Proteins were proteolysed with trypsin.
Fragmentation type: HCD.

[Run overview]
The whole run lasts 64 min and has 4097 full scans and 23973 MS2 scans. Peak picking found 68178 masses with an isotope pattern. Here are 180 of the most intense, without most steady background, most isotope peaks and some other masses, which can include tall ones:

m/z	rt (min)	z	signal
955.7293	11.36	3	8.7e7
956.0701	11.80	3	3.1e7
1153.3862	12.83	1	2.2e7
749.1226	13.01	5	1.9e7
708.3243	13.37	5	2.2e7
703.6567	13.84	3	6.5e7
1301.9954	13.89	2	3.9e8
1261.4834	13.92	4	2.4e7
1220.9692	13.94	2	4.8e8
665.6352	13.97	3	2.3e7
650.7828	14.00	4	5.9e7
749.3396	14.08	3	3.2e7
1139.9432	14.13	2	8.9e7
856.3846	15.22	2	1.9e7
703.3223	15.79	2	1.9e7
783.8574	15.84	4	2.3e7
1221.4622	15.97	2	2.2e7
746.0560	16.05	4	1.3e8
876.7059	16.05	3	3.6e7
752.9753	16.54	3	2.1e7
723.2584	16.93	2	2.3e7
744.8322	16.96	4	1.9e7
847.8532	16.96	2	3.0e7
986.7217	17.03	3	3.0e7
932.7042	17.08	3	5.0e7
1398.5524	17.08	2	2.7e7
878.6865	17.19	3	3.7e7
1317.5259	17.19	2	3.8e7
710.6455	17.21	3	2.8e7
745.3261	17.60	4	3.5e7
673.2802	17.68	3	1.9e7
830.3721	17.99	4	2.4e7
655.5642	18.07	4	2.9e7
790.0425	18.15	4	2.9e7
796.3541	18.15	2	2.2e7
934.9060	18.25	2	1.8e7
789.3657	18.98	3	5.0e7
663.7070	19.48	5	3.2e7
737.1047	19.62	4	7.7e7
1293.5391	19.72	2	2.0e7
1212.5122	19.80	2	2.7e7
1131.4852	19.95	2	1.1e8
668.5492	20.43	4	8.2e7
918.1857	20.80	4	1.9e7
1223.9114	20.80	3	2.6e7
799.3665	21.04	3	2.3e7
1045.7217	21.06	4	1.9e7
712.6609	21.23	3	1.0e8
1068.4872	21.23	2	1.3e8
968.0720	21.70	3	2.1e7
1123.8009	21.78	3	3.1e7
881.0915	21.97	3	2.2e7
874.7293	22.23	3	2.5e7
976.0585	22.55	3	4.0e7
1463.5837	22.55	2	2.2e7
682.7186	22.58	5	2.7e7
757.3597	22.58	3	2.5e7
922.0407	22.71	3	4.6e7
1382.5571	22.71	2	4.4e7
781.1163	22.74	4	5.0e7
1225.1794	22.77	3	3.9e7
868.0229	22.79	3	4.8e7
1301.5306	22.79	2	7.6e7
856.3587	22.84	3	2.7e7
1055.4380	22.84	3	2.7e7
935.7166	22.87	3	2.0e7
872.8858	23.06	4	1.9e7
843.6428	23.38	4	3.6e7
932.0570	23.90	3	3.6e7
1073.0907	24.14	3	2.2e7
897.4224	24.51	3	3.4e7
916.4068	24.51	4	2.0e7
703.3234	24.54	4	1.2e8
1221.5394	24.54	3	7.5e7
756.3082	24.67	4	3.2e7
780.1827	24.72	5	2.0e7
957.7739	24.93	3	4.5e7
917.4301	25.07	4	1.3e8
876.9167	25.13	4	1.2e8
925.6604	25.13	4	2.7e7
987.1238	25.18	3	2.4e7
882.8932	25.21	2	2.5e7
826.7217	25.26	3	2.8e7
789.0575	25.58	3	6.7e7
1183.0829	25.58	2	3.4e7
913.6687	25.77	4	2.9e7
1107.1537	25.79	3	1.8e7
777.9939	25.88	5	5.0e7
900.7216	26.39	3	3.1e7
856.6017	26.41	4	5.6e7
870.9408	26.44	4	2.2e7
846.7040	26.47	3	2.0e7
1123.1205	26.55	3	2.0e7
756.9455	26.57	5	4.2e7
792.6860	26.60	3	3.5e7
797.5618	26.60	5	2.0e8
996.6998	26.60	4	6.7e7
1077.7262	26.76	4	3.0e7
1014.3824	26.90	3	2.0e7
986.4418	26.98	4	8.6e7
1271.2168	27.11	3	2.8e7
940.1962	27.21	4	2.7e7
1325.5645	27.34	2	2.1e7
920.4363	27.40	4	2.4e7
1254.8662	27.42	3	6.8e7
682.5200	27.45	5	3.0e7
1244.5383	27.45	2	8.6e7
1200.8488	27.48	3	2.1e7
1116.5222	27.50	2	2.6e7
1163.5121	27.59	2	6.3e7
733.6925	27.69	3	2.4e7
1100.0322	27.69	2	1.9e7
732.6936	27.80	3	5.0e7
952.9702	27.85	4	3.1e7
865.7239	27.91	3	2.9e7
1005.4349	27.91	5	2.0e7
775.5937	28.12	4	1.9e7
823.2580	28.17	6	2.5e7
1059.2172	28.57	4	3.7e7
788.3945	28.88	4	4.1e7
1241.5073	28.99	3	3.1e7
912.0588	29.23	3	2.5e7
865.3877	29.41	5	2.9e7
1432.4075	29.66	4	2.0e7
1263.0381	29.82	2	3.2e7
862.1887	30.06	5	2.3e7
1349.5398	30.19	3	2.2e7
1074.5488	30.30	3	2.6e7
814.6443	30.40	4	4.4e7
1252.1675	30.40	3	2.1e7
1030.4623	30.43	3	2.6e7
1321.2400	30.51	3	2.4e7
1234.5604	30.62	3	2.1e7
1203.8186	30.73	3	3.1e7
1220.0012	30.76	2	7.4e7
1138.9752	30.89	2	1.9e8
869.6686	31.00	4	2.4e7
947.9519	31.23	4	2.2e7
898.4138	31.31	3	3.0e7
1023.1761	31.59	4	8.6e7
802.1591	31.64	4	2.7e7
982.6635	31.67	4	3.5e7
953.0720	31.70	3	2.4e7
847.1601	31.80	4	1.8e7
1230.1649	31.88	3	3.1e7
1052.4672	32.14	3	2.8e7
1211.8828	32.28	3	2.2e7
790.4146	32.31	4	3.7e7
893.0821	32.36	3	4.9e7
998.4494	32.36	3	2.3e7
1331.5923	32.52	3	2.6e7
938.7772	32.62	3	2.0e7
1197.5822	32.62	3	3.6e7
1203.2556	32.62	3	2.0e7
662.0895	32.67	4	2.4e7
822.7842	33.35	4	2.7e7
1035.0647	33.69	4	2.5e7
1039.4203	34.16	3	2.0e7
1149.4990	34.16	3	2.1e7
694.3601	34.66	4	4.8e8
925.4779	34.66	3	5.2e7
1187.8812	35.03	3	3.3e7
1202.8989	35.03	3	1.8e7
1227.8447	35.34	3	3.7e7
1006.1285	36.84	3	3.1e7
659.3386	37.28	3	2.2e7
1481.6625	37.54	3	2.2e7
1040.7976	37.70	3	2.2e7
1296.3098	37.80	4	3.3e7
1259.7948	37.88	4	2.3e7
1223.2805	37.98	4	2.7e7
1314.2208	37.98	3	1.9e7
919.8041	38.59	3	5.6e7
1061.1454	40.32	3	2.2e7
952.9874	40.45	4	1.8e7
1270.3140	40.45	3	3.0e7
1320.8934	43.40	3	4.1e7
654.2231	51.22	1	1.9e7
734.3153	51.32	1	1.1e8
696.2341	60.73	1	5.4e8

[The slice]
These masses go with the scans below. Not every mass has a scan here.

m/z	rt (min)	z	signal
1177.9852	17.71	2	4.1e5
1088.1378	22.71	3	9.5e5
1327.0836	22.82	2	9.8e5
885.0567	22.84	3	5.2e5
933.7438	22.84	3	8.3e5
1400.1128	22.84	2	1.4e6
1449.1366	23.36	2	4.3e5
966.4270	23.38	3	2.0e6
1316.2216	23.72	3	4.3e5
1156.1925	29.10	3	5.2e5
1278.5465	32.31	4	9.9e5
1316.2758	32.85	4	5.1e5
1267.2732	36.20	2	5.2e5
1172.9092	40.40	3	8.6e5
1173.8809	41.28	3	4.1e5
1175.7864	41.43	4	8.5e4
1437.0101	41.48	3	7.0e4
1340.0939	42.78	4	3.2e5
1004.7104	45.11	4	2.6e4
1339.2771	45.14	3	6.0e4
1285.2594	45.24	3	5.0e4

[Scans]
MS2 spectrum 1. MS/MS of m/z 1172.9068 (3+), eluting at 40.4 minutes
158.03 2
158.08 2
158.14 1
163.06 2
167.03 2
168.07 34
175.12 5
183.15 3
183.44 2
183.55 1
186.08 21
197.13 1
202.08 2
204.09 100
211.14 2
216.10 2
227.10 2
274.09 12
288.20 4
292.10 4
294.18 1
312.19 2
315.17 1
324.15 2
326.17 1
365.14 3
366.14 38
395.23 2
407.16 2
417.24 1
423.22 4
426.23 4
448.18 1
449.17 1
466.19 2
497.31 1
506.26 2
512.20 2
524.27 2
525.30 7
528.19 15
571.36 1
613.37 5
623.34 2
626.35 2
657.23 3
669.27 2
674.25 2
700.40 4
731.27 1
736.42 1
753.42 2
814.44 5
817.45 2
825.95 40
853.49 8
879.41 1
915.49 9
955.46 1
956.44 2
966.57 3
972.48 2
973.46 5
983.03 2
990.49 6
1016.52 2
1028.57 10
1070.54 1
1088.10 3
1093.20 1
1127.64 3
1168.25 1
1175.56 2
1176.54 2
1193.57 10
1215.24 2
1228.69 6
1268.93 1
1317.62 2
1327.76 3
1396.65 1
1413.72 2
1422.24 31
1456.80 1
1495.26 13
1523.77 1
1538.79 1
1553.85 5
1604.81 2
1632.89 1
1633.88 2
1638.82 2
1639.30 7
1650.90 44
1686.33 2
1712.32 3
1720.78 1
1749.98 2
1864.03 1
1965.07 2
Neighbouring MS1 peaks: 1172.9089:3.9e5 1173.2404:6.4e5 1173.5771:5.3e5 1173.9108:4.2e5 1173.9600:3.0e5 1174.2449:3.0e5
Interpretation: SNYTPITNVPPEVTVLTNSPVELR carrying about 876 Da of N-glycan of unsettled composition
Confidence: 90%
Fragment assignments: 175.12 is y1 | 288.20 is y2 | 417.24 is y3 | 613.37 is y5 | 700.40 is y6 | 814.44 is y7 | 915.49 is y8 | 1028.57 is y9 | 1127.64 is y10 | 1228.69 is y11 | 1327.76 is y12 | 1456.80 is y13 | 1553.85 is y14 | 1650.90 is y15 | 825.95 is y15^2 | 1749.98 is y16 | 1864.03 is y17 | 1965.07 is y18 | 983.03 is y18^2 | 1088.10 is y20^2 | 202.08 is b2 | 365.14 is b3 | 466.19 is b4 | 990.49 is b9 | 1632.89 is y15-H2O | 1633.88 is y15-NH3 | 817.45 is y15-NH3^2 | 448.18 is b4-H2O | 449.17 is b4-NH3 | 972.48 is b9-H2O | 973.46 is b9-NH3 | 168.07 is HexNAc-2H2O | 186.08 is HexNAc-H2O | 204.09 is HexNAc | 366.14 is HexHexNAc | 512.20 is HexHexNAcFuc | 528.19 is Hex2HexNAc | 1422.24 is Y1^2 | 1495.26 is Y1+Fuc^2 | 1523.77 is Y2^2 | 1604.81 is Y3^2 | 183.15 is internal-PI-CO | 197.13 is internal-VP | 211.14 is internal-PI | 216.10 is internal-TN | 227.10 is internal-PE | 294.18 is internal-VPP | 312.19 is internal-TPI | 315.17 is internal-TNV | 324.15 is internal-PPE | 326.17 is internal-PEV | 423.22 is internal-VPPE | 426.23 is internal-PITN | 524.27 is internal-PPEVT | 525.30 is internal-PITNV | 623.34 is internal-PPEVTV

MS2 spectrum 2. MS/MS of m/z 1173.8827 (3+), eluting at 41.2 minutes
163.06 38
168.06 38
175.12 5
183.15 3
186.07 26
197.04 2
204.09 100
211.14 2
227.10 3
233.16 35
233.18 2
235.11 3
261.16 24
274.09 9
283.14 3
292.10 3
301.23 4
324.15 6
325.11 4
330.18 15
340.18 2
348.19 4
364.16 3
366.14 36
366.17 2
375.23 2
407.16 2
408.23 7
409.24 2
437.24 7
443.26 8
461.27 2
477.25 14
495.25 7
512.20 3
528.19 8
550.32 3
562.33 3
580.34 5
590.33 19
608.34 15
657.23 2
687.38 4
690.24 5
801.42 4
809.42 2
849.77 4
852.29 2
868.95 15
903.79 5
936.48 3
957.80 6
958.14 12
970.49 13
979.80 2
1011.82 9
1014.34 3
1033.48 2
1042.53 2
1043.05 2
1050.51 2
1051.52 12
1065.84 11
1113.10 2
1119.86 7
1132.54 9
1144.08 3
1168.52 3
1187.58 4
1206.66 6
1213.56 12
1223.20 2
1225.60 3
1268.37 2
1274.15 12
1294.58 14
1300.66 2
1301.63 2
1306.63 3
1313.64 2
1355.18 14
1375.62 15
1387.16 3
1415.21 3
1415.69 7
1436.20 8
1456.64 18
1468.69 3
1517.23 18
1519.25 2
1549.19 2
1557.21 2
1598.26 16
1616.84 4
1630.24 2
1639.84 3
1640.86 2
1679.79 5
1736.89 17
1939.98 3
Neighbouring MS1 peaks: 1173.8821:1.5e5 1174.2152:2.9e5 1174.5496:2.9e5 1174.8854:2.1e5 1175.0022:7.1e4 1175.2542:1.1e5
Interpretation: FIFSLPPEIIHNPNFTVR, glycosylated (about 1378 Da of glycan, composition uncertain)
Confidence: 90%
Fragment assignments: 175.12 is y1 | 375.23 is y3 | 261.16 is b2 | 408.23 is b3 | 495.25 is b4 | 608.34 is b5 | 477.25 is b4-H2O | 590.33 is b5-H2O | 687.38 is b6-H2O | 801.42 is b14-H2O^2 | 233.16 is a2 | 580.34 is a5 | 168.06 is HexNAc-2H2O | 186.07 is HexNAc-H2O | 204.09 is HexNAc | 366.14 is HexHexNAc | 528.19 is Hex2HexNAc | 849.77 is Y2^3 | 903.79 is Y3^3 | 957.80 is Y4^3 | 1011.82 is Y5^3 | 1274.15 is Y2^2 | 1355.18 is Y3^2 | 1436.20 is Y4^2 | 1517.23 is Y5^2 | 183.15 is internal-LP-CO | 211.14 is internal-LP | 227.10 is internal-PE | 235.11 is internal-FS | 324.15 is internal-PPE | 330.18 is internal-IFS-H2O | 340.18 is internal-PEI | 348.19 is internal-IFS | 437.24 is internal-LPPE | 461.27 is internal-IFSL | 550.32 is internal-PPEII | 958.14 is Y4^3+i

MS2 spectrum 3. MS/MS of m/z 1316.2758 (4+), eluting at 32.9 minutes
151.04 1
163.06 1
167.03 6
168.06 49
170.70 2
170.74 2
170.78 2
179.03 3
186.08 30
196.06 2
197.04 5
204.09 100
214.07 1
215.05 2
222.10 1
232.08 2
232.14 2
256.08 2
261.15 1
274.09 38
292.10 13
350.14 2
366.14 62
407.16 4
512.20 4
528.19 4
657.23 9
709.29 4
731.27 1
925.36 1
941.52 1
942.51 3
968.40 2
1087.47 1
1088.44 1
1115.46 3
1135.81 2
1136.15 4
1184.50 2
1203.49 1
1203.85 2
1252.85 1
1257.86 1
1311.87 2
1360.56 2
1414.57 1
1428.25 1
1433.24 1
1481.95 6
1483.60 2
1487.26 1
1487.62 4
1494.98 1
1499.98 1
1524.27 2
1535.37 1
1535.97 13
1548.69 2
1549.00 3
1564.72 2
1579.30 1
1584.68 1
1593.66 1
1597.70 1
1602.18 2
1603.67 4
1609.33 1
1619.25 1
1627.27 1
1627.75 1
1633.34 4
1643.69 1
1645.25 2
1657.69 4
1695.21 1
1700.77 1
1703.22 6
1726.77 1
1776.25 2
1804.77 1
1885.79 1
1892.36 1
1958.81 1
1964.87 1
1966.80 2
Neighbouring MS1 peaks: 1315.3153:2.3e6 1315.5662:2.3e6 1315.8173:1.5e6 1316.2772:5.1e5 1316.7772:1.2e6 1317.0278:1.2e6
Interpretation: GGNSNGALC(+57.02)HFPFLYNNHN(+2059.73)YTDC(+57.02)TSEGR
Confidence: 90%
Fragment assignments: 232.14 is y2 | 709.29 is y6 | 925.36 is y8 | 1088.44 is y9 | 968.40 is b10 | 1115.46 is b11 | 1087.47 is a11 | 168.06 is HexNAc-2H2O | 186.08 is HexNAc-H2O | 204.09 is HexNAc | 274.09 is NeuAc-H2O | 292.10 is NeuAc | 366.14 is HexHexNAc | 512.20 is HexHexNAcFuc | 528.19 is Hex2HexNAc | 657.23 is HexHexNAcNeuAc | 1135.81 is Y1^3 | 1184.50 is Y1+Fuc^3 | 1203.49 is Y2^3 | 1703.22 is Y1^2 | 1776.25 is Y1+Fuc^2 | 1885.79 is Y3^2 | 1966.80 is Y4^2 | 1136.15 is Y1^3+i

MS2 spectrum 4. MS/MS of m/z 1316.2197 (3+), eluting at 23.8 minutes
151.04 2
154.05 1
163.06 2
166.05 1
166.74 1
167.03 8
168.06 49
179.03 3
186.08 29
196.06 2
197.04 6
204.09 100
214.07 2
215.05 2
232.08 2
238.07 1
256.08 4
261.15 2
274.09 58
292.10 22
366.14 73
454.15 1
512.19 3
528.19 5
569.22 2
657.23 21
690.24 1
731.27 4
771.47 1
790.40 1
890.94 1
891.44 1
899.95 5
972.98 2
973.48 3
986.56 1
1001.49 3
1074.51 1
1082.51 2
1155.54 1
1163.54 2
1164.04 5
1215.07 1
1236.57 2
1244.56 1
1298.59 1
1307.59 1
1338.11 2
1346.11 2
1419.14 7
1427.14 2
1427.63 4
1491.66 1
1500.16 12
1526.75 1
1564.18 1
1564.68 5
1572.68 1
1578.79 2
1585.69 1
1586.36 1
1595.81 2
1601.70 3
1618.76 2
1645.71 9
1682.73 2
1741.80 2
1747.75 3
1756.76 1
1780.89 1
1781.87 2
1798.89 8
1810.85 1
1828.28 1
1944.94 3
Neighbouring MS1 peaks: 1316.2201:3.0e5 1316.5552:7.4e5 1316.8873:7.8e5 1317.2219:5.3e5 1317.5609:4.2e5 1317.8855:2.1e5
Interpretation: EAGN(+2350.83)HTSGAGLVQINK
Confidence: 90%
Fragment assignments: 261.15 is y2 | 771.47 is y7 | 986.56 is y10 | 168.06 is HexNAc-2H2O | 186.08 is HexNAc-H2O | 204.09 is HexNAc | 274.09 is NeuAc-H2O | 292.10 is NeuAc | 366.14 is HexHexNAc | 512.19 is HexHexNAcFuc | 528.19 is Hex2HexNAc | 657.23 is HexHexNAcNeuAc | 899.95 is Y1^2 | 972.98 is Y1+Fuc^2 | 1001.49 is Y2^2 | 1074.51 is Y2+Fuc^2 | 1082.51 is Y3^2 | 1163.54 is Y4^2 | 1244.56 is Y5^2 | 1595.81 is Y0 | 1798.89 is Y1 | 1944.94 is Y1+Fuc | 973.48 is Y1+Fuc^2+i | 1164.04 is Y4^2+i

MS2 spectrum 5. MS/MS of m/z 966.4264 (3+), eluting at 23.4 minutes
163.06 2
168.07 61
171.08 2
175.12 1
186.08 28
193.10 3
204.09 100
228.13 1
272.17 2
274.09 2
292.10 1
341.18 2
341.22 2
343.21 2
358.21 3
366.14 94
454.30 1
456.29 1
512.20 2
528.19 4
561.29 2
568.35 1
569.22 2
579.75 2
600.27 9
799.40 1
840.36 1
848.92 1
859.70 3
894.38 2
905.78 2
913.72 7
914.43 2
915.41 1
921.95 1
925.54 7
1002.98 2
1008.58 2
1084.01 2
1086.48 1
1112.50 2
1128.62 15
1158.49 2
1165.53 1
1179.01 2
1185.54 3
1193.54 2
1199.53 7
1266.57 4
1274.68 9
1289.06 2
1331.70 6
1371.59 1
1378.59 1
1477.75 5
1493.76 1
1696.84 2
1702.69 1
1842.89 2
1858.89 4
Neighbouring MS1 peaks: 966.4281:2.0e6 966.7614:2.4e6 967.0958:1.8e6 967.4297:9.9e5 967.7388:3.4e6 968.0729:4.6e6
Interpretation: LLNINPNK carrying about 1972 Da of N-glycan of unsettled composition
Confidence: 90%
Fragment assignments: 358.21 is y3 | 341.22 is b3 | 454.30 is b4 | 568.35 is b5 | 341.18 is y3-NH3 | 168.07 is HexNAc-2H2O | 186.08 is HexNAc-H2O | 204.09 is HexNAc | 366.14 is HexHexNAc | 512.20 is HexHexNAcFuc | 528.19 is Hex2HexNAc | 925.54 is Y0 | 1128.62 is Y1 | 1274.68 is Y1+Fuc | 1331.70 is Y2 | 1477.75 is Y2+Fuc | 1493.76 is Y3 | 228.13 is internal-LN

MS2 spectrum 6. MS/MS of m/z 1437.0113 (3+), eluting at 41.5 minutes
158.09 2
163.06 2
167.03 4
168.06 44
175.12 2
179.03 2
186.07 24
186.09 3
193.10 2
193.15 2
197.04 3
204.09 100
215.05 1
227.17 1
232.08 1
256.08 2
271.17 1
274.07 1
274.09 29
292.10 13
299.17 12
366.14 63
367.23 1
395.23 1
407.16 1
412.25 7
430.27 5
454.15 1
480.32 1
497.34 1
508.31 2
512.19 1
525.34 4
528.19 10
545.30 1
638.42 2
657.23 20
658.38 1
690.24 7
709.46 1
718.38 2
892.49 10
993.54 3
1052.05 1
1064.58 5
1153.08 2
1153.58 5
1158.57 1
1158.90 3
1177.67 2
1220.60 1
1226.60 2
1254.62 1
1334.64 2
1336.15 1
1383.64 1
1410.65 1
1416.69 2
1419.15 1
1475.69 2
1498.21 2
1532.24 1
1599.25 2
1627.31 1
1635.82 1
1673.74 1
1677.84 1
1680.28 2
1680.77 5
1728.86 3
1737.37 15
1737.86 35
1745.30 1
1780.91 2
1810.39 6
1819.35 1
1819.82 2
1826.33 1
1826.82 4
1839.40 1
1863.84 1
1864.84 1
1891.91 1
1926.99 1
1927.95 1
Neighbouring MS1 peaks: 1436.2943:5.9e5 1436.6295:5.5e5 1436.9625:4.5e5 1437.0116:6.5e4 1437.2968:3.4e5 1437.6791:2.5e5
Interpretation: NALLLLADDGGFESGAYNNSAIATPHLDALAR, glycosylated (about 1038 Da of glycan, composition uncertain)
Confidence: 90%
Fragment assignments: 175.12 is y1 | 430.27 is y4 | 545.30 is y5 | 658.38 is y6 | 892.49 is y8 | 993.54 is y9 | 1064.58 is y10 | 1177.67 is y11 | 186.09 is b2 | 299.17 is b3 | 412.25 is b4 | 525.34 is b5 | 638.42 is b6 | 709.46 is b7 | 1416.69 is b14 | 395.23 is b4-NH3 | 508.31 is b5-NH3 | 158.09 is a2 | 271.17 is a3 | 497.34 is a5 | 168.06 is HexNAc-2H2O | 186.07 is HexNAc-H2O | 204.09 is HexNAc | 366.14 is HexHexNAc | 512.19 is HexHexNAcFuc | 528.19 is Hex2HexNAc | 1158.57 is Y1^3 | 1635.82 is Y0^2 | 1737.37 is Y1^2 | 1810.39 is Y1+Fuc^2 | 227.17 is internal-LL | 1158.90 is Y1^3+i | 1737.86 is Y1^2+i

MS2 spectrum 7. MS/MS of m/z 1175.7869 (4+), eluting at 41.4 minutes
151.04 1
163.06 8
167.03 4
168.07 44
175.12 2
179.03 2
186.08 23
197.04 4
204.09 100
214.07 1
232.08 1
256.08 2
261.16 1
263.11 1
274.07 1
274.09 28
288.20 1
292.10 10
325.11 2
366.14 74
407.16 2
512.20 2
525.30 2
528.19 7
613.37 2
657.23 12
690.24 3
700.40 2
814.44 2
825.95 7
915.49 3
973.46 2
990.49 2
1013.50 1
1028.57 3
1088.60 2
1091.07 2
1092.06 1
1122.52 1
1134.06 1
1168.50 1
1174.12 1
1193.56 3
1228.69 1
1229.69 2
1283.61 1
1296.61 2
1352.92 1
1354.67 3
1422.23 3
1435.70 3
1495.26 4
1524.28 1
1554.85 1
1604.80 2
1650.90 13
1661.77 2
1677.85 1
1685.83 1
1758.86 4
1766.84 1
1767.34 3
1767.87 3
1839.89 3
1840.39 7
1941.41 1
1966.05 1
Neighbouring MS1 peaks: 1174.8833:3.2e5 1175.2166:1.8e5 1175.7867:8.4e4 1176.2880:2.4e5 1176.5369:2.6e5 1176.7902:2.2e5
Interpretation: SN(+2059.73)YTPITNVPPEVTVLTNSPVELR
Confidence: 90%
Fragment assignments: 175.12 is y1 | 288.20 is y2 | 613.37 is y5 | 700.40 is y6 | 814.44 is y7 | 915.49 is y8 | 1028.57 is y9 | 1228.69 is y11 | 1650.90 is y15 | 825.95 is y15^2 | 990.49 is b9 | 973.46 is b9-NH3 | 1296.61 is b12-NH3 | 168.07 is HexNAc-2H2O | 186.08 is HexNAc-H2O | 204.09 is HexNAc | 274.09 is NeuAc-H2O | 292.10 is NeuAc | 366.14 is HexHexNAc | 512.20 is HexHexNAcFuc | 528.19 is Hex2HexNAc | 657.23 is HexHexNAcNeuAc | 1422.23 is Y1^2 | 1495.26 is Y1+Fuc^2 | 1604.80 is Y3^2 | 1685.83 is Y4^2 | 525.30 is internal-PITNV | 1229.69 is y11+i

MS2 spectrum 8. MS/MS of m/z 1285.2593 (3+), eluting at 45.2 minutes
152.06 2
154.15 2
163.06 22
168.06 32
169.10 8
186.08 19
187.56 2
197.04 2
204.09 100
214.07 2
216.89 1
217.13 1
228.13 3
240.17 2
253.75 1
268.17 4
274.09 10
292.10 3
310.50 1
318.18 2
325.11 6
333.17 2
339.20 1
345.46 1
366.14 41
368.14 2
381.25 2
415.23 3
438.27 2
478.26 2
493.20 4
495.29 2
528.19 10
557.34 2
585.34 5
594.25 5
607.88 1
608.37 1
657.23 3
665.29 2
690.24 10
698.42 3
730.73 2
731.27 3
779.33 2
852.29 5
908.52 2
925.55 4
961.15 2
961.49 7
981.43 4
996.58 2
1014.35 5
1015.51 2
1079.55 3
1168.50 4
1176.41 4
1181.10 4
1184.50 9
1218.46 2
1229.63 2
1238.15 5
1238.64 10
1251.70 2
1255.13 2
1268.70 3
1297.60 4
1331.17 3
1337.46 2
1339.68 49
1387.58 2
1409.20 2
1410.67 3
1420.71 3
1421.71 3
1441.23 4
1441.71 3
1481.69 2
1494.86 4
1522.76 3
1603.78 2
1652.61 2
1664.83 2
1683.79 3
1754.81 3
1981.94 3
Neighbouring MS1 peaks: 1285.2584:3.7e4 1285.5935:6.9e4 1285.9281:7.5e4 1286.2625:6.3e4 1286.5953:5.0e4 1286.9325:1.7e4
Interpretation: GLFPAVLNLASNALITTNATC(+57.02)GEK carrying about 1378 Da of N-glycan of unsettled composition
Confidence: 90%
Fragment assignments: 333.17 is y3 | 493.20 is y4 | 594.25 is y5 | 665.29 is y6 | 779.33 is y7 | 981.43 is y9 | 1079.55 is y21^2 | 318.18 is b3 | 415.23 is b4 | 585.34 is b6 | 698.42 is b7 | 925.55 is b9 | 996.58 is b10 | 1268.70 is b13 | 1494.86 is b15 | 908.52 is b9-NH3 | 168.06 is HexNAc-2H2O | 186.08 is HexNAc-H2O | 204.09 is HexNAc | 366.14 is HexHexNAc | 528.19 is Hex2HexNAc | 961.15 is Y2^3 | 1238.15 is Y0^2 | 1339.68 is Y1^2 | 1441.23 is Y2^2 | 169.10 is internal-PA | 228.13 is internal-LN | 268.17 is internal-PAV | 381.25 is internal-PAVL | 495.29 is internal-PAVLN | 608.37 is internal-PAVLNL | 1238.64 is Y0^2+i

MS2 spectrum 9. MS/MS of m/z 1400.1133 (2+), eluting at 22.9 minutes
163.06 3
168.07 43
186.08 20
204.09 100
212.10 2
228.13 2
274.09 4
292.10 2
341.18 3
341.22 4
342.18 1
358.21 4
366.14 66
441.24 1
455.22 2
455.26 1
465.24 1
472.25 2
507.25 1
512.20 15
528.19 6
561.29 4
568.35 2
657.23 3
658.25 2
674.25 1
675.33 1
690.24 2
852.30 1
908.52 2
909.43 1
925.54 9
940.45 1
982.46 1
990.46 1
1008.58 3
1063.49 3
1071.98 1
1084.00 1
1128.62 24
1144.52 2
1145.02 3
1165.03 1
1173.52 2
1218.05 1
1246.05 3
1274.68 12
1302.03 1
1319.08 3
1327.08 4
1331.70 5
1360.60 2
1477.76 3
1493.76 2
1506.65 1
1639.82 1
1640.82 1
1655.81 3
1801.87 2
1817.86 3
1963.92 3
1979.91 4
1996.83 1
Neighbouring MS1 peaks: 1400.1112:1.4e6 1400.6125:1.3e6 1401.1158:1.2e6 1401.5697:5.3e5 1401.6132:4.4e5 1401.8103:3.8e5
Interpretation: LLNINPNK, glycosylated (about 1874 Da of glycan, composition uncertain)
Confidence: 90%
Fragment assignments: 358.21 is y3 | 472.25 is y4 | 341.22 is b3 | 568.35 is b5 | 341.18 is y3-NH3 | 455.22 is y4-NH3 | 168.07 is HexNAc-2H2O | 186.08 is HexNAc-H2O | 204.09 is HexNAc | 366.14 is HexHexNAc | 512.20 is HexHexNAcFuc | 528.19 is Hex2HexNAc | 909.43 is Y5^2 | 925.54 is Y0 | 1128.62 is Y1 | 1274.68 is Y1+Fuc | 1331.70 is Y2 | 1477.76 is Y2+Fuc | 1493.76 is Y3 | 1655.81 is Y4 | 1817.86 is Y5 | 212.10 is internal-NP | 228.13 is internal-LN | 342.18 is internal-NIN | 455.26 is internal-LNIN

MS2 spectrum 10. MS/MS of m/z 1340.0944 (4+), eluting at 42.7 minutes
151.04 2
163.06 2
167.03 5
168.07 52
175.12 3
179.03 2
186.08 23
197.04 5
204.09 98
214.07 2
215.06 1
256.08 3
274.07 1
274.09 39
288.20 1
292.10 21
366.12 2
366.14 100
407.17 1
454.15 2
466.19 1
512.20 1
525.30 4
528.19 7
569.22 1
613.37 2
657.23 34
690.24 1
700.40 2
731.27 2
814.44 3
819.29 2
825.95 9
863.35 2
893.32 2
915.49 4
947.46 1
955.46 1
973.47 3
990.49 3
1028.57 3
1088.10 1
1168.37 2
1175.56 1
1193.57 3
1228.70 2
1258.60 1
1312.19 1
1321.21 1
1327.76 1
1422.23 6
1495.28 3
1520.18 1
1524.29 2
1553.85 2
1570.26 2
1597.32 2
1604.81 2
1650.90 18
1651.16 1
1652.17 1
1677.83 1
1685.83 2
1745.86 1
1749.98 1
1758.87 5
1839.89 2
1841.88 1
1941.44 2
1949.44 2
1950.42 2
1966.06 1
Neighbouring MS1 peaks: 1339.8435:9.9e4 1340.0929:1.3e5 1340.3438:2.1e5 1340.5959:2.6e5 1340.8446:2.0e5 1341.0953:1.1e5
Interpretation: SN(+2715.96)YTPITNVPPEVTVLTNSPVELR isolated at M+1
Confidence: 90%
Fragment assignments: 175.12 is y1 | 288.20 is y2 | 613.37 is y5 | 700.40 is y6 | 814.44 is y7 | 915.49 is y8 | 1028.57 is y9 | 1228.70 is y11 | 1327.76 is y12 | 1553.85 is y14 | 1650.90 is y15 | 825.95 is y15^2 | 1749.98 is y16 | 1088.10 is y20^2 | 466.19 is b4 | 990.49 is b9 | 973.47 is b9-NH3 | 168.07 is HexNAc-2H2O | 186.08 is HexNAc-H2O | 204.09 is HexNAc | 274.09 is NeuAc-H2O | 292.10 is NeuAc | 366.14 is HexHexNAc | 512.20 is HexHexNAcFuc | 528.19 is Hex2HexNAc | 657.23 is HexHexNAcNeuAc | 1422.23 is Y1^2 | 1495.28 is Y1+Fuc^2 | 1604.81 is Y3^2 | 1685.83 is Y4^2 | 525.30 is internal-PITNV

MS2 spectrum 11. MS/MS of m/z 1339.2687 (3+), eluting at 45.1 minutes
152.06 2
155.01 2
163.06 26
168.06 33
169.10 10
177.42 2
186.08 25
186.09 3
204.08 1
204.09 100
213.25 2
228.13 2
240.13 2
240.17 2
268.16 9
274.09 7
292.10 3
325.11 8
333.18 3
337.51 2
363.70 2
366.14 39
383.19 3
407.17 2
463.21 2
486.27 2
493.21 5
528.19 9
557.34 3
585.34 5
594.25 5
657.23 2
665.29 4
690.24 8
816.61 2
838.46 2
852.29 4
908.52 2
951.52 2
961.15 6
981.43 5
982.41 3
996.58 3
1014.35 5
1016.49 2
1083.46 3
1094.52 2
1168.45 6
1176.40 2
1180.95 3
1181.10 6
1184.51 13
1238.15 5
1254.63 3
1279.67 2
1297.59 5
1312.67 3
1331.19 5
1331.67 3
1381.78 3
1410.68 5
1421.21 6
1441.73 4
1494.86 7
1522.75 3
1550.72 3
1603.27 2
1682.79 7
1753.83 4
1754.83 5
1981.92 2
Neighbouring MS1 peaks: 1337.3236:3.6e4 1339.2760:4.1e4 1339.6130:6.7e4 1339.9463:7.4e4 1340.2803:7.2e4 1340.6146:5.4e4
Interpretation: GLFPAVLNLASNALITTNATC(+57.02)GEK with an N-glycan of about 1541 Da, composition not settled
Confidence: 90%
Fragment assignments: 333.18 is y3 | 493.21 is y4 | 594.25 is y5 | 665.29 is y6 | 981.43 is y9 | 1094.52 is y10 | 486.27 is b5 | 585.34 is b6 | 996.58 is b10 | 1381.78 is b14 | 1494.86 is b15 | 908.52 is b9-NH3 | 557.34 is a6 | 168.06 is HexNAc-2H2O | 186.08 is HexNAc-H2O | 204.09 is HexNAc | 366.14 is HexHexNAc | 528.19 is Hex2HexNAc | 961.15 is Y2^3 | 1238.15 is Y0^2 | 1603.27 is Y4^2 | 169.10 is internal-PA | 186.09 is internal-NA | 228.13 is internal-LN | 268.16 is internal-PAV

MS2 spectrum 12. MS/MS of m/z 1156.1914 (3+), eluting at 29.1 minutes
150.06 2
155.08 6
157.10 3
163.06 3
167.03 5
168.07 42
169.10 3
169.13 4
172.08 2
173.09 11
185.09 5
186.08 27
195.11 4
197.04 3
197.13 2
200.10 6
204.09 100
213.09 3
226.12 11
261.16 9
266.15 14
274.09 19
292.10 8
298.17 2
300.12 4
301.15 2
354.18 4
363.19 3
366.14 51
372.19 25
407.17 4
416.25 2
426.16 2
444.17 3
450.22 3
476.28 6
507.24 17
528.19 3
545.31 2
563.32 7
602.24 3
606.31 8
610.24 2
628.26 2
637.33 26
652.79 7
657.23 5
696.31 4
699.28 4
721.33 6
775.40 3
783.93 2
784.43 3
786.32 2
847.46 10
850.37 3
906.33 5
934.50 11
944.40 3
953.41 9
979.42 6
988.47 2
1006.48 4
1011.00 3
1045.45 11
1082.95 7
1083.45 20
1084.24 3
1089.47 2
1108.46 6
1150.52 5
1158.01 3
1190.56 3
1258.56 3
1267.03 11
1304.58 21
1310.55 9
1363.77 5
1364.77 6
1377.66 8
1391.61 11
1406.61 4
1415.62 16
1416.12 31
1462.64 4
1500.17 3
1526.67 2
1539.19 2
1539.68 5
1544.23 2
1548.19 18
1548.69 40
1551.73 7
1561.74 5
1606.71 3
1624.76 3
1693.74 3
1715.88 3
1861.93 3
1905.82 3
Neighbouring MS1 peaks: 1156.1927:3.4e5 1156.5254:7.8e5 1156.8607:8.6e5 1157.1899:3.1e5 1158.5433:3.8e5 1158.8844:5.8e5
Interpretation: ATAQPPAPLSPDSGSPSPDSGSASPVEEEDVGSSEK
Confidence: 99%
Fragment assignments: 363.19 is y3 | 450.22 is y4 | 507.24 is y5 | 606.31 is y6 | 721.33 is y7 | 850.37 is y8 | 979.42 is y9 | 1108.46 is y10 | 1304.58 is y12 | 652.79 is y12^2 | 1391.61 is y13 | 696.31 is y13^2 | 1462.64 is y14 | 1606.71 is y16 | 1693.74 is y17 | 1905.82 is y19 | 953.41 is y19^2 | 1045.45 is y21^2 | 1267.03 is y26^2 | 1310.55 is y27^2 | 1415.62 is y29^2 | 1548.19 is y32^2 | 173.09 is b2 | 372.19 is b4 | 637.33 is b7 | 847.46 is b9 | 934.50 is b10 | 1377.66 is b15 | 1561.74 is b17 | 944.40 is y19-H2O^2 | 1406.61 is y29-H2O^2 | 1539.19 is y32-H2O^2 | 1539.68 is y32-NH3^2 | 155.08 is b2-H2O | 226.12 is b3-H2O | 354.18 is b4-H2O | 1150.52 is precursor-NH3^3 | 266.15 is internal-PPA | 298.17 is internal-PLS | 300.12 is internal-SPD | 301.15 is internal-TAQ | 444.17 is internal-PDSGS | 476.28 is internal-PPAPL | 563.32 is internal-PPAPLS | 699.28 is internal-PVEEED | 1416.12 is y29^2+i | 1548.69 is y32^2+i

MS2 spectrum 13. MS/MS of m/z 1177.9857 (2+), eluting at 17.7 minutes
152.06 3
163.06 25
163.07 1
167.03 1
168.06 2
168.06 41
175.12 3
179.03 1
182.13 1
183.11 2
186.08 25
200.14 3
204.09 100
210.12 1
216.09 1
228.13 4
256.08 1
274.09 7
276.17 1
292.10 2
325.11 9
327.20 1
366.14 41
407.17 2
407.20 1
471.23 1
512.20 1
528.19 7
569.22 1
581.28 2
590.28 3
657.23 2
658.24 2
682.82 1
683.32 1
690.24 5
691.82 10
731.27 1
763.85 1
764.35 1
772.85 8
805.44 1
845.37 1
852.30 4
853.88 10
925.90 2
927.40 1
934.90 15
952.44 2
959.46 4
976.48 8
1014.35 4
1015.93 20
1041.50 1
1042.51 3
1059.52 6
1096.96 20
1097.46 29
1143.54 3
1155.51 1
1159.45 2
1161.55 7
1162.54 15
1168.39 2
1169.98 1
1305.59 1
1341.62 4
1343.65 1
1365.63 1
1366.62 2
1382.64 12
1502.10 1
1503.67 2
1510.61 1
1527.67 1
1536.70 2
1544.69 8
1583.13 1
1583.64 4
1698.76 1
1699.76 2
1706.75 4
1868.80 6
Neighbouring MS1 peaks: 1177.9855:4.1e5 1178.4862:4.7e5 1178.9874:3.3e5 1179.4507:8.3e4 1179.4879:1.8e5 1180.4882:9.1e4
Interpretation: QVVENMTR plus an N-glycan near 1378 Da; its composition is open
Confidence: 90%
Fragment assignments: 175.12 is y1 | 276.17 is y2 | 407.20 is y3 | 228.13 is b2 | 327.20 is b3 | 210.12 is b2-H2O | 683.32 is b6-H2O | 200.14 is a2 | 168.06 is HexNAc-2H2O | 186.08 is HexNAc-H2O | 204.09 is HexNAc | 366.14 is HexHexNAc | 528.19 is Hex2HexNAc | 590.28 is Y1^2 | 691.82 is Y2^2 | 772.85 is Y3^2 | 853.88 is Y4^2 | 934.90 is Y5^2 | 976.48 is Y0 | 1382.64 is Y2 | 1544.69 is Y3 | 1706.75 is Y4 | 1868.80 is Y5

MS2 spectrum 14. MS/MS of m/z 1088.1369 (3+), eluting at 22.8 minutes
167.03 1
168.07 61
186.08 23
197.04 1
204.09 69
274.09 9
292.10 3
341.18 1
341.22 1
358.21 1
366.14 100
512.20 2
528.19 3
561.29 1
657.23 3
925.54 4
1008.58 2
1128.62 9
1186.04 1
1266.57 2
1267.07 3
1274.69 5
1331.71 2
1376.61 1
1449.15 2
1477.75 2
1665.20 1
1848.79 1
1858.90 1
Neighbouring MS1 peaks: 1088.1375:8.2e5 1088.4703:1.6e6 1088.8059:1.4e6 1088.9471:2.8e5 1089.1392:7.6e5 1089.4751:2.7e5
Interpretation: LLNINPNK, glycosylated (about 2337 Da of glycan, composition uncertain)
Confidence: 90%
Fragment assignments: 358.21 is y3 | 341.22 is b3 | 341.18 is y3-NH3 | 168.07 is HexNAc-2H2O | 186.08 is HexNAc-H2O | 204.09 is HexNAc | 366.14 is HexHexNAc | 512.20 is HexHexNAcFuc | 528.19 is Hex2HexNAc | 925.54 is Y0 | 1128.62 is Y1 | 1274.69 is Y1+Fuc | 1331.71 is Y2 | 1477.75 is Y2+Fuc

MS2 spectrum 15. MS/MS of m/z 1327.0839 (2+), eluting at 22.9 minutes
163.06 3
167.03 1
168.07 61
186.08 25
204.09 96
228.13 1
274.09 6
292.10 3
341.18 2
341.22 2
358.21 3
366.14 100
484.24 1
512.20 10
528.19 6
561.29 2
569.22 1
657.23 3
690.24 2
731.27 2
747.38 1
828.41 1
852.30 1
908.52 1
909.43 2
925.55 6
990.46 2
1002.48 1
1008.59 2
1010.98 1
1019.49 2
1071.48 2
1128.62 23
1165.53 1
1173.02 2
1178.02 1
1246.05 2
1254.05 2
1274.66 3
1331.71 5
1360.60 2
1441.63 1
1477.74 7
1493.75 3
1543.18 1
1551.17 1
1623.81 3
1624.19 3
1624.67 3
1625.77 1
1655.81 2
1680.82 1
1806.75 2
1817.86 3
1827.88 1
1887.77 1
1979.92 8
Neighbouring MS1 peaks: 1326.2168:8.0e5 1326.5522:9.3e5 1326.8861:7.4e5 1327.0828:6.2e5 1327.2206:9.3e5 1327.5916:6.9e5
Interpretation: LLNINPNK with an N-glycan of about 1728 Da, composition not settled
Confidence: 90%
Fragment assignments: 358.21 is y3 | 341.22 is b3 | 341.18 is y3-NH3 | 168.07 is HexNAc-2H2O | 186.08 is HexNAc-H2O | 204.09 is HexNAc | 366.14 is HexHexNAc | 512.20 is HexHexNAcFuc | 528.19 is Hex2HexNAc | 747.38 is Y3^2 | 828.41 is Y4^2 | 909.43 is Y5^2 | 925.55 is Y0 | 1128.62 is Y1 | 1274.66 is Y1+Fuc | 1331.71 is Y2 | 1477.74 is Y2+Fuc | 1493.75 is Y3 | 1655.81 is Y4 | 1817.86 is Y5 | 228.13 is internal-LN

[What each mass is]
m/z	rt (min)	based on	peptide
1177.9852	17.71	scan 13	QVVENMTR, glycosylated (about 1378 Da of glycan, composition uncertain)
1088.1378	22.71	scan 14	LLNINPNK carrying about 2337 Da of N-glycan of unsettled composition
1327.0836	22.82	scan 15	LLNINPNK with an N-glycan of about 1728 Da, composition not settled
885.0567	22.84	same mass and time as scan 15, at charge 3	LLNINPNK plus an N-glycan near 1728 Da; its composition is open
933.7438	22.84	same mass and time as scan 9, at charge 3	LLNINPNK carrying about 1874 Da of N-glycan of unsettled composition
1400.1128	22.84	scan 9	LLNINPNK carrying about 1874 Da of N-glycan of unsettled composition
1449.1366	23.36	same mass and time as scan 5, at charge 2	LLNINPNK carrying about 1972 Da of N-glycan of unsettled composition
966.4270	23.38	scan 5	LLNINPNK carrying about 1972 Da of N-glycan of unsettled composition
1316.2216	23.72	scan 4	EAGN(+2350.83)HTSGAGLVQINK
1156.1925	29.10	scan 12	ATAQPPAPLSPDSGSPSPDSGSASPVEEEDVGSSEK
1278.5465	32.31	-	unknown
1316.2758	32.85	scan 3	GGNSNGALC(+57.02)HFPFLYNNHN(+2059.73)YTDC(+57.02)TSEGR
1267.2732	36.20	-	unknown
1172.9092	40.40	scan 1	SNYTPITNVPPEVTVLTNSPVELR carrying about 876 Da of N-glycan of unsettled composition
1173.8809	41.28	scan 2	FIFSLPPEIIHNPNFTVR, glycosylated (about 1378 Da of glycan, composition uncertain)
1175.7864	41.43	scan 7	SN(+2059.73)YTPITNVPPEVTVLTNSPVELR
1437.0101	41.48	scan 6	NALLLLADDGGFESGAYNNSAIATPHLDALAR plus an N-glycan near 1038 Da; its composition is open
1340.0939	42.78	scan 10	SN(+2715.96)YTPITNVPPEVTVLTNSPVELR isolated at M+1
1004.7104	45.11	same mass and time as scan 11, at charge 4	GLFPAVLNLASNALITTNATC(+57.02)GEK, glycosylated (about 1541 Da of glycan, composition uncertain)
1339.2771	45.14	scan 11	GLFPAVLNLASNALITTNATC(+57.02)GEK carrying about 1541 Da of N-glycan of unsettled composition
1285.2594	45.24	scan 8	GLFPAVLNLASNALITTNATC(+57.02)GEK plus an N-glycan near 1378 Da; its composition is open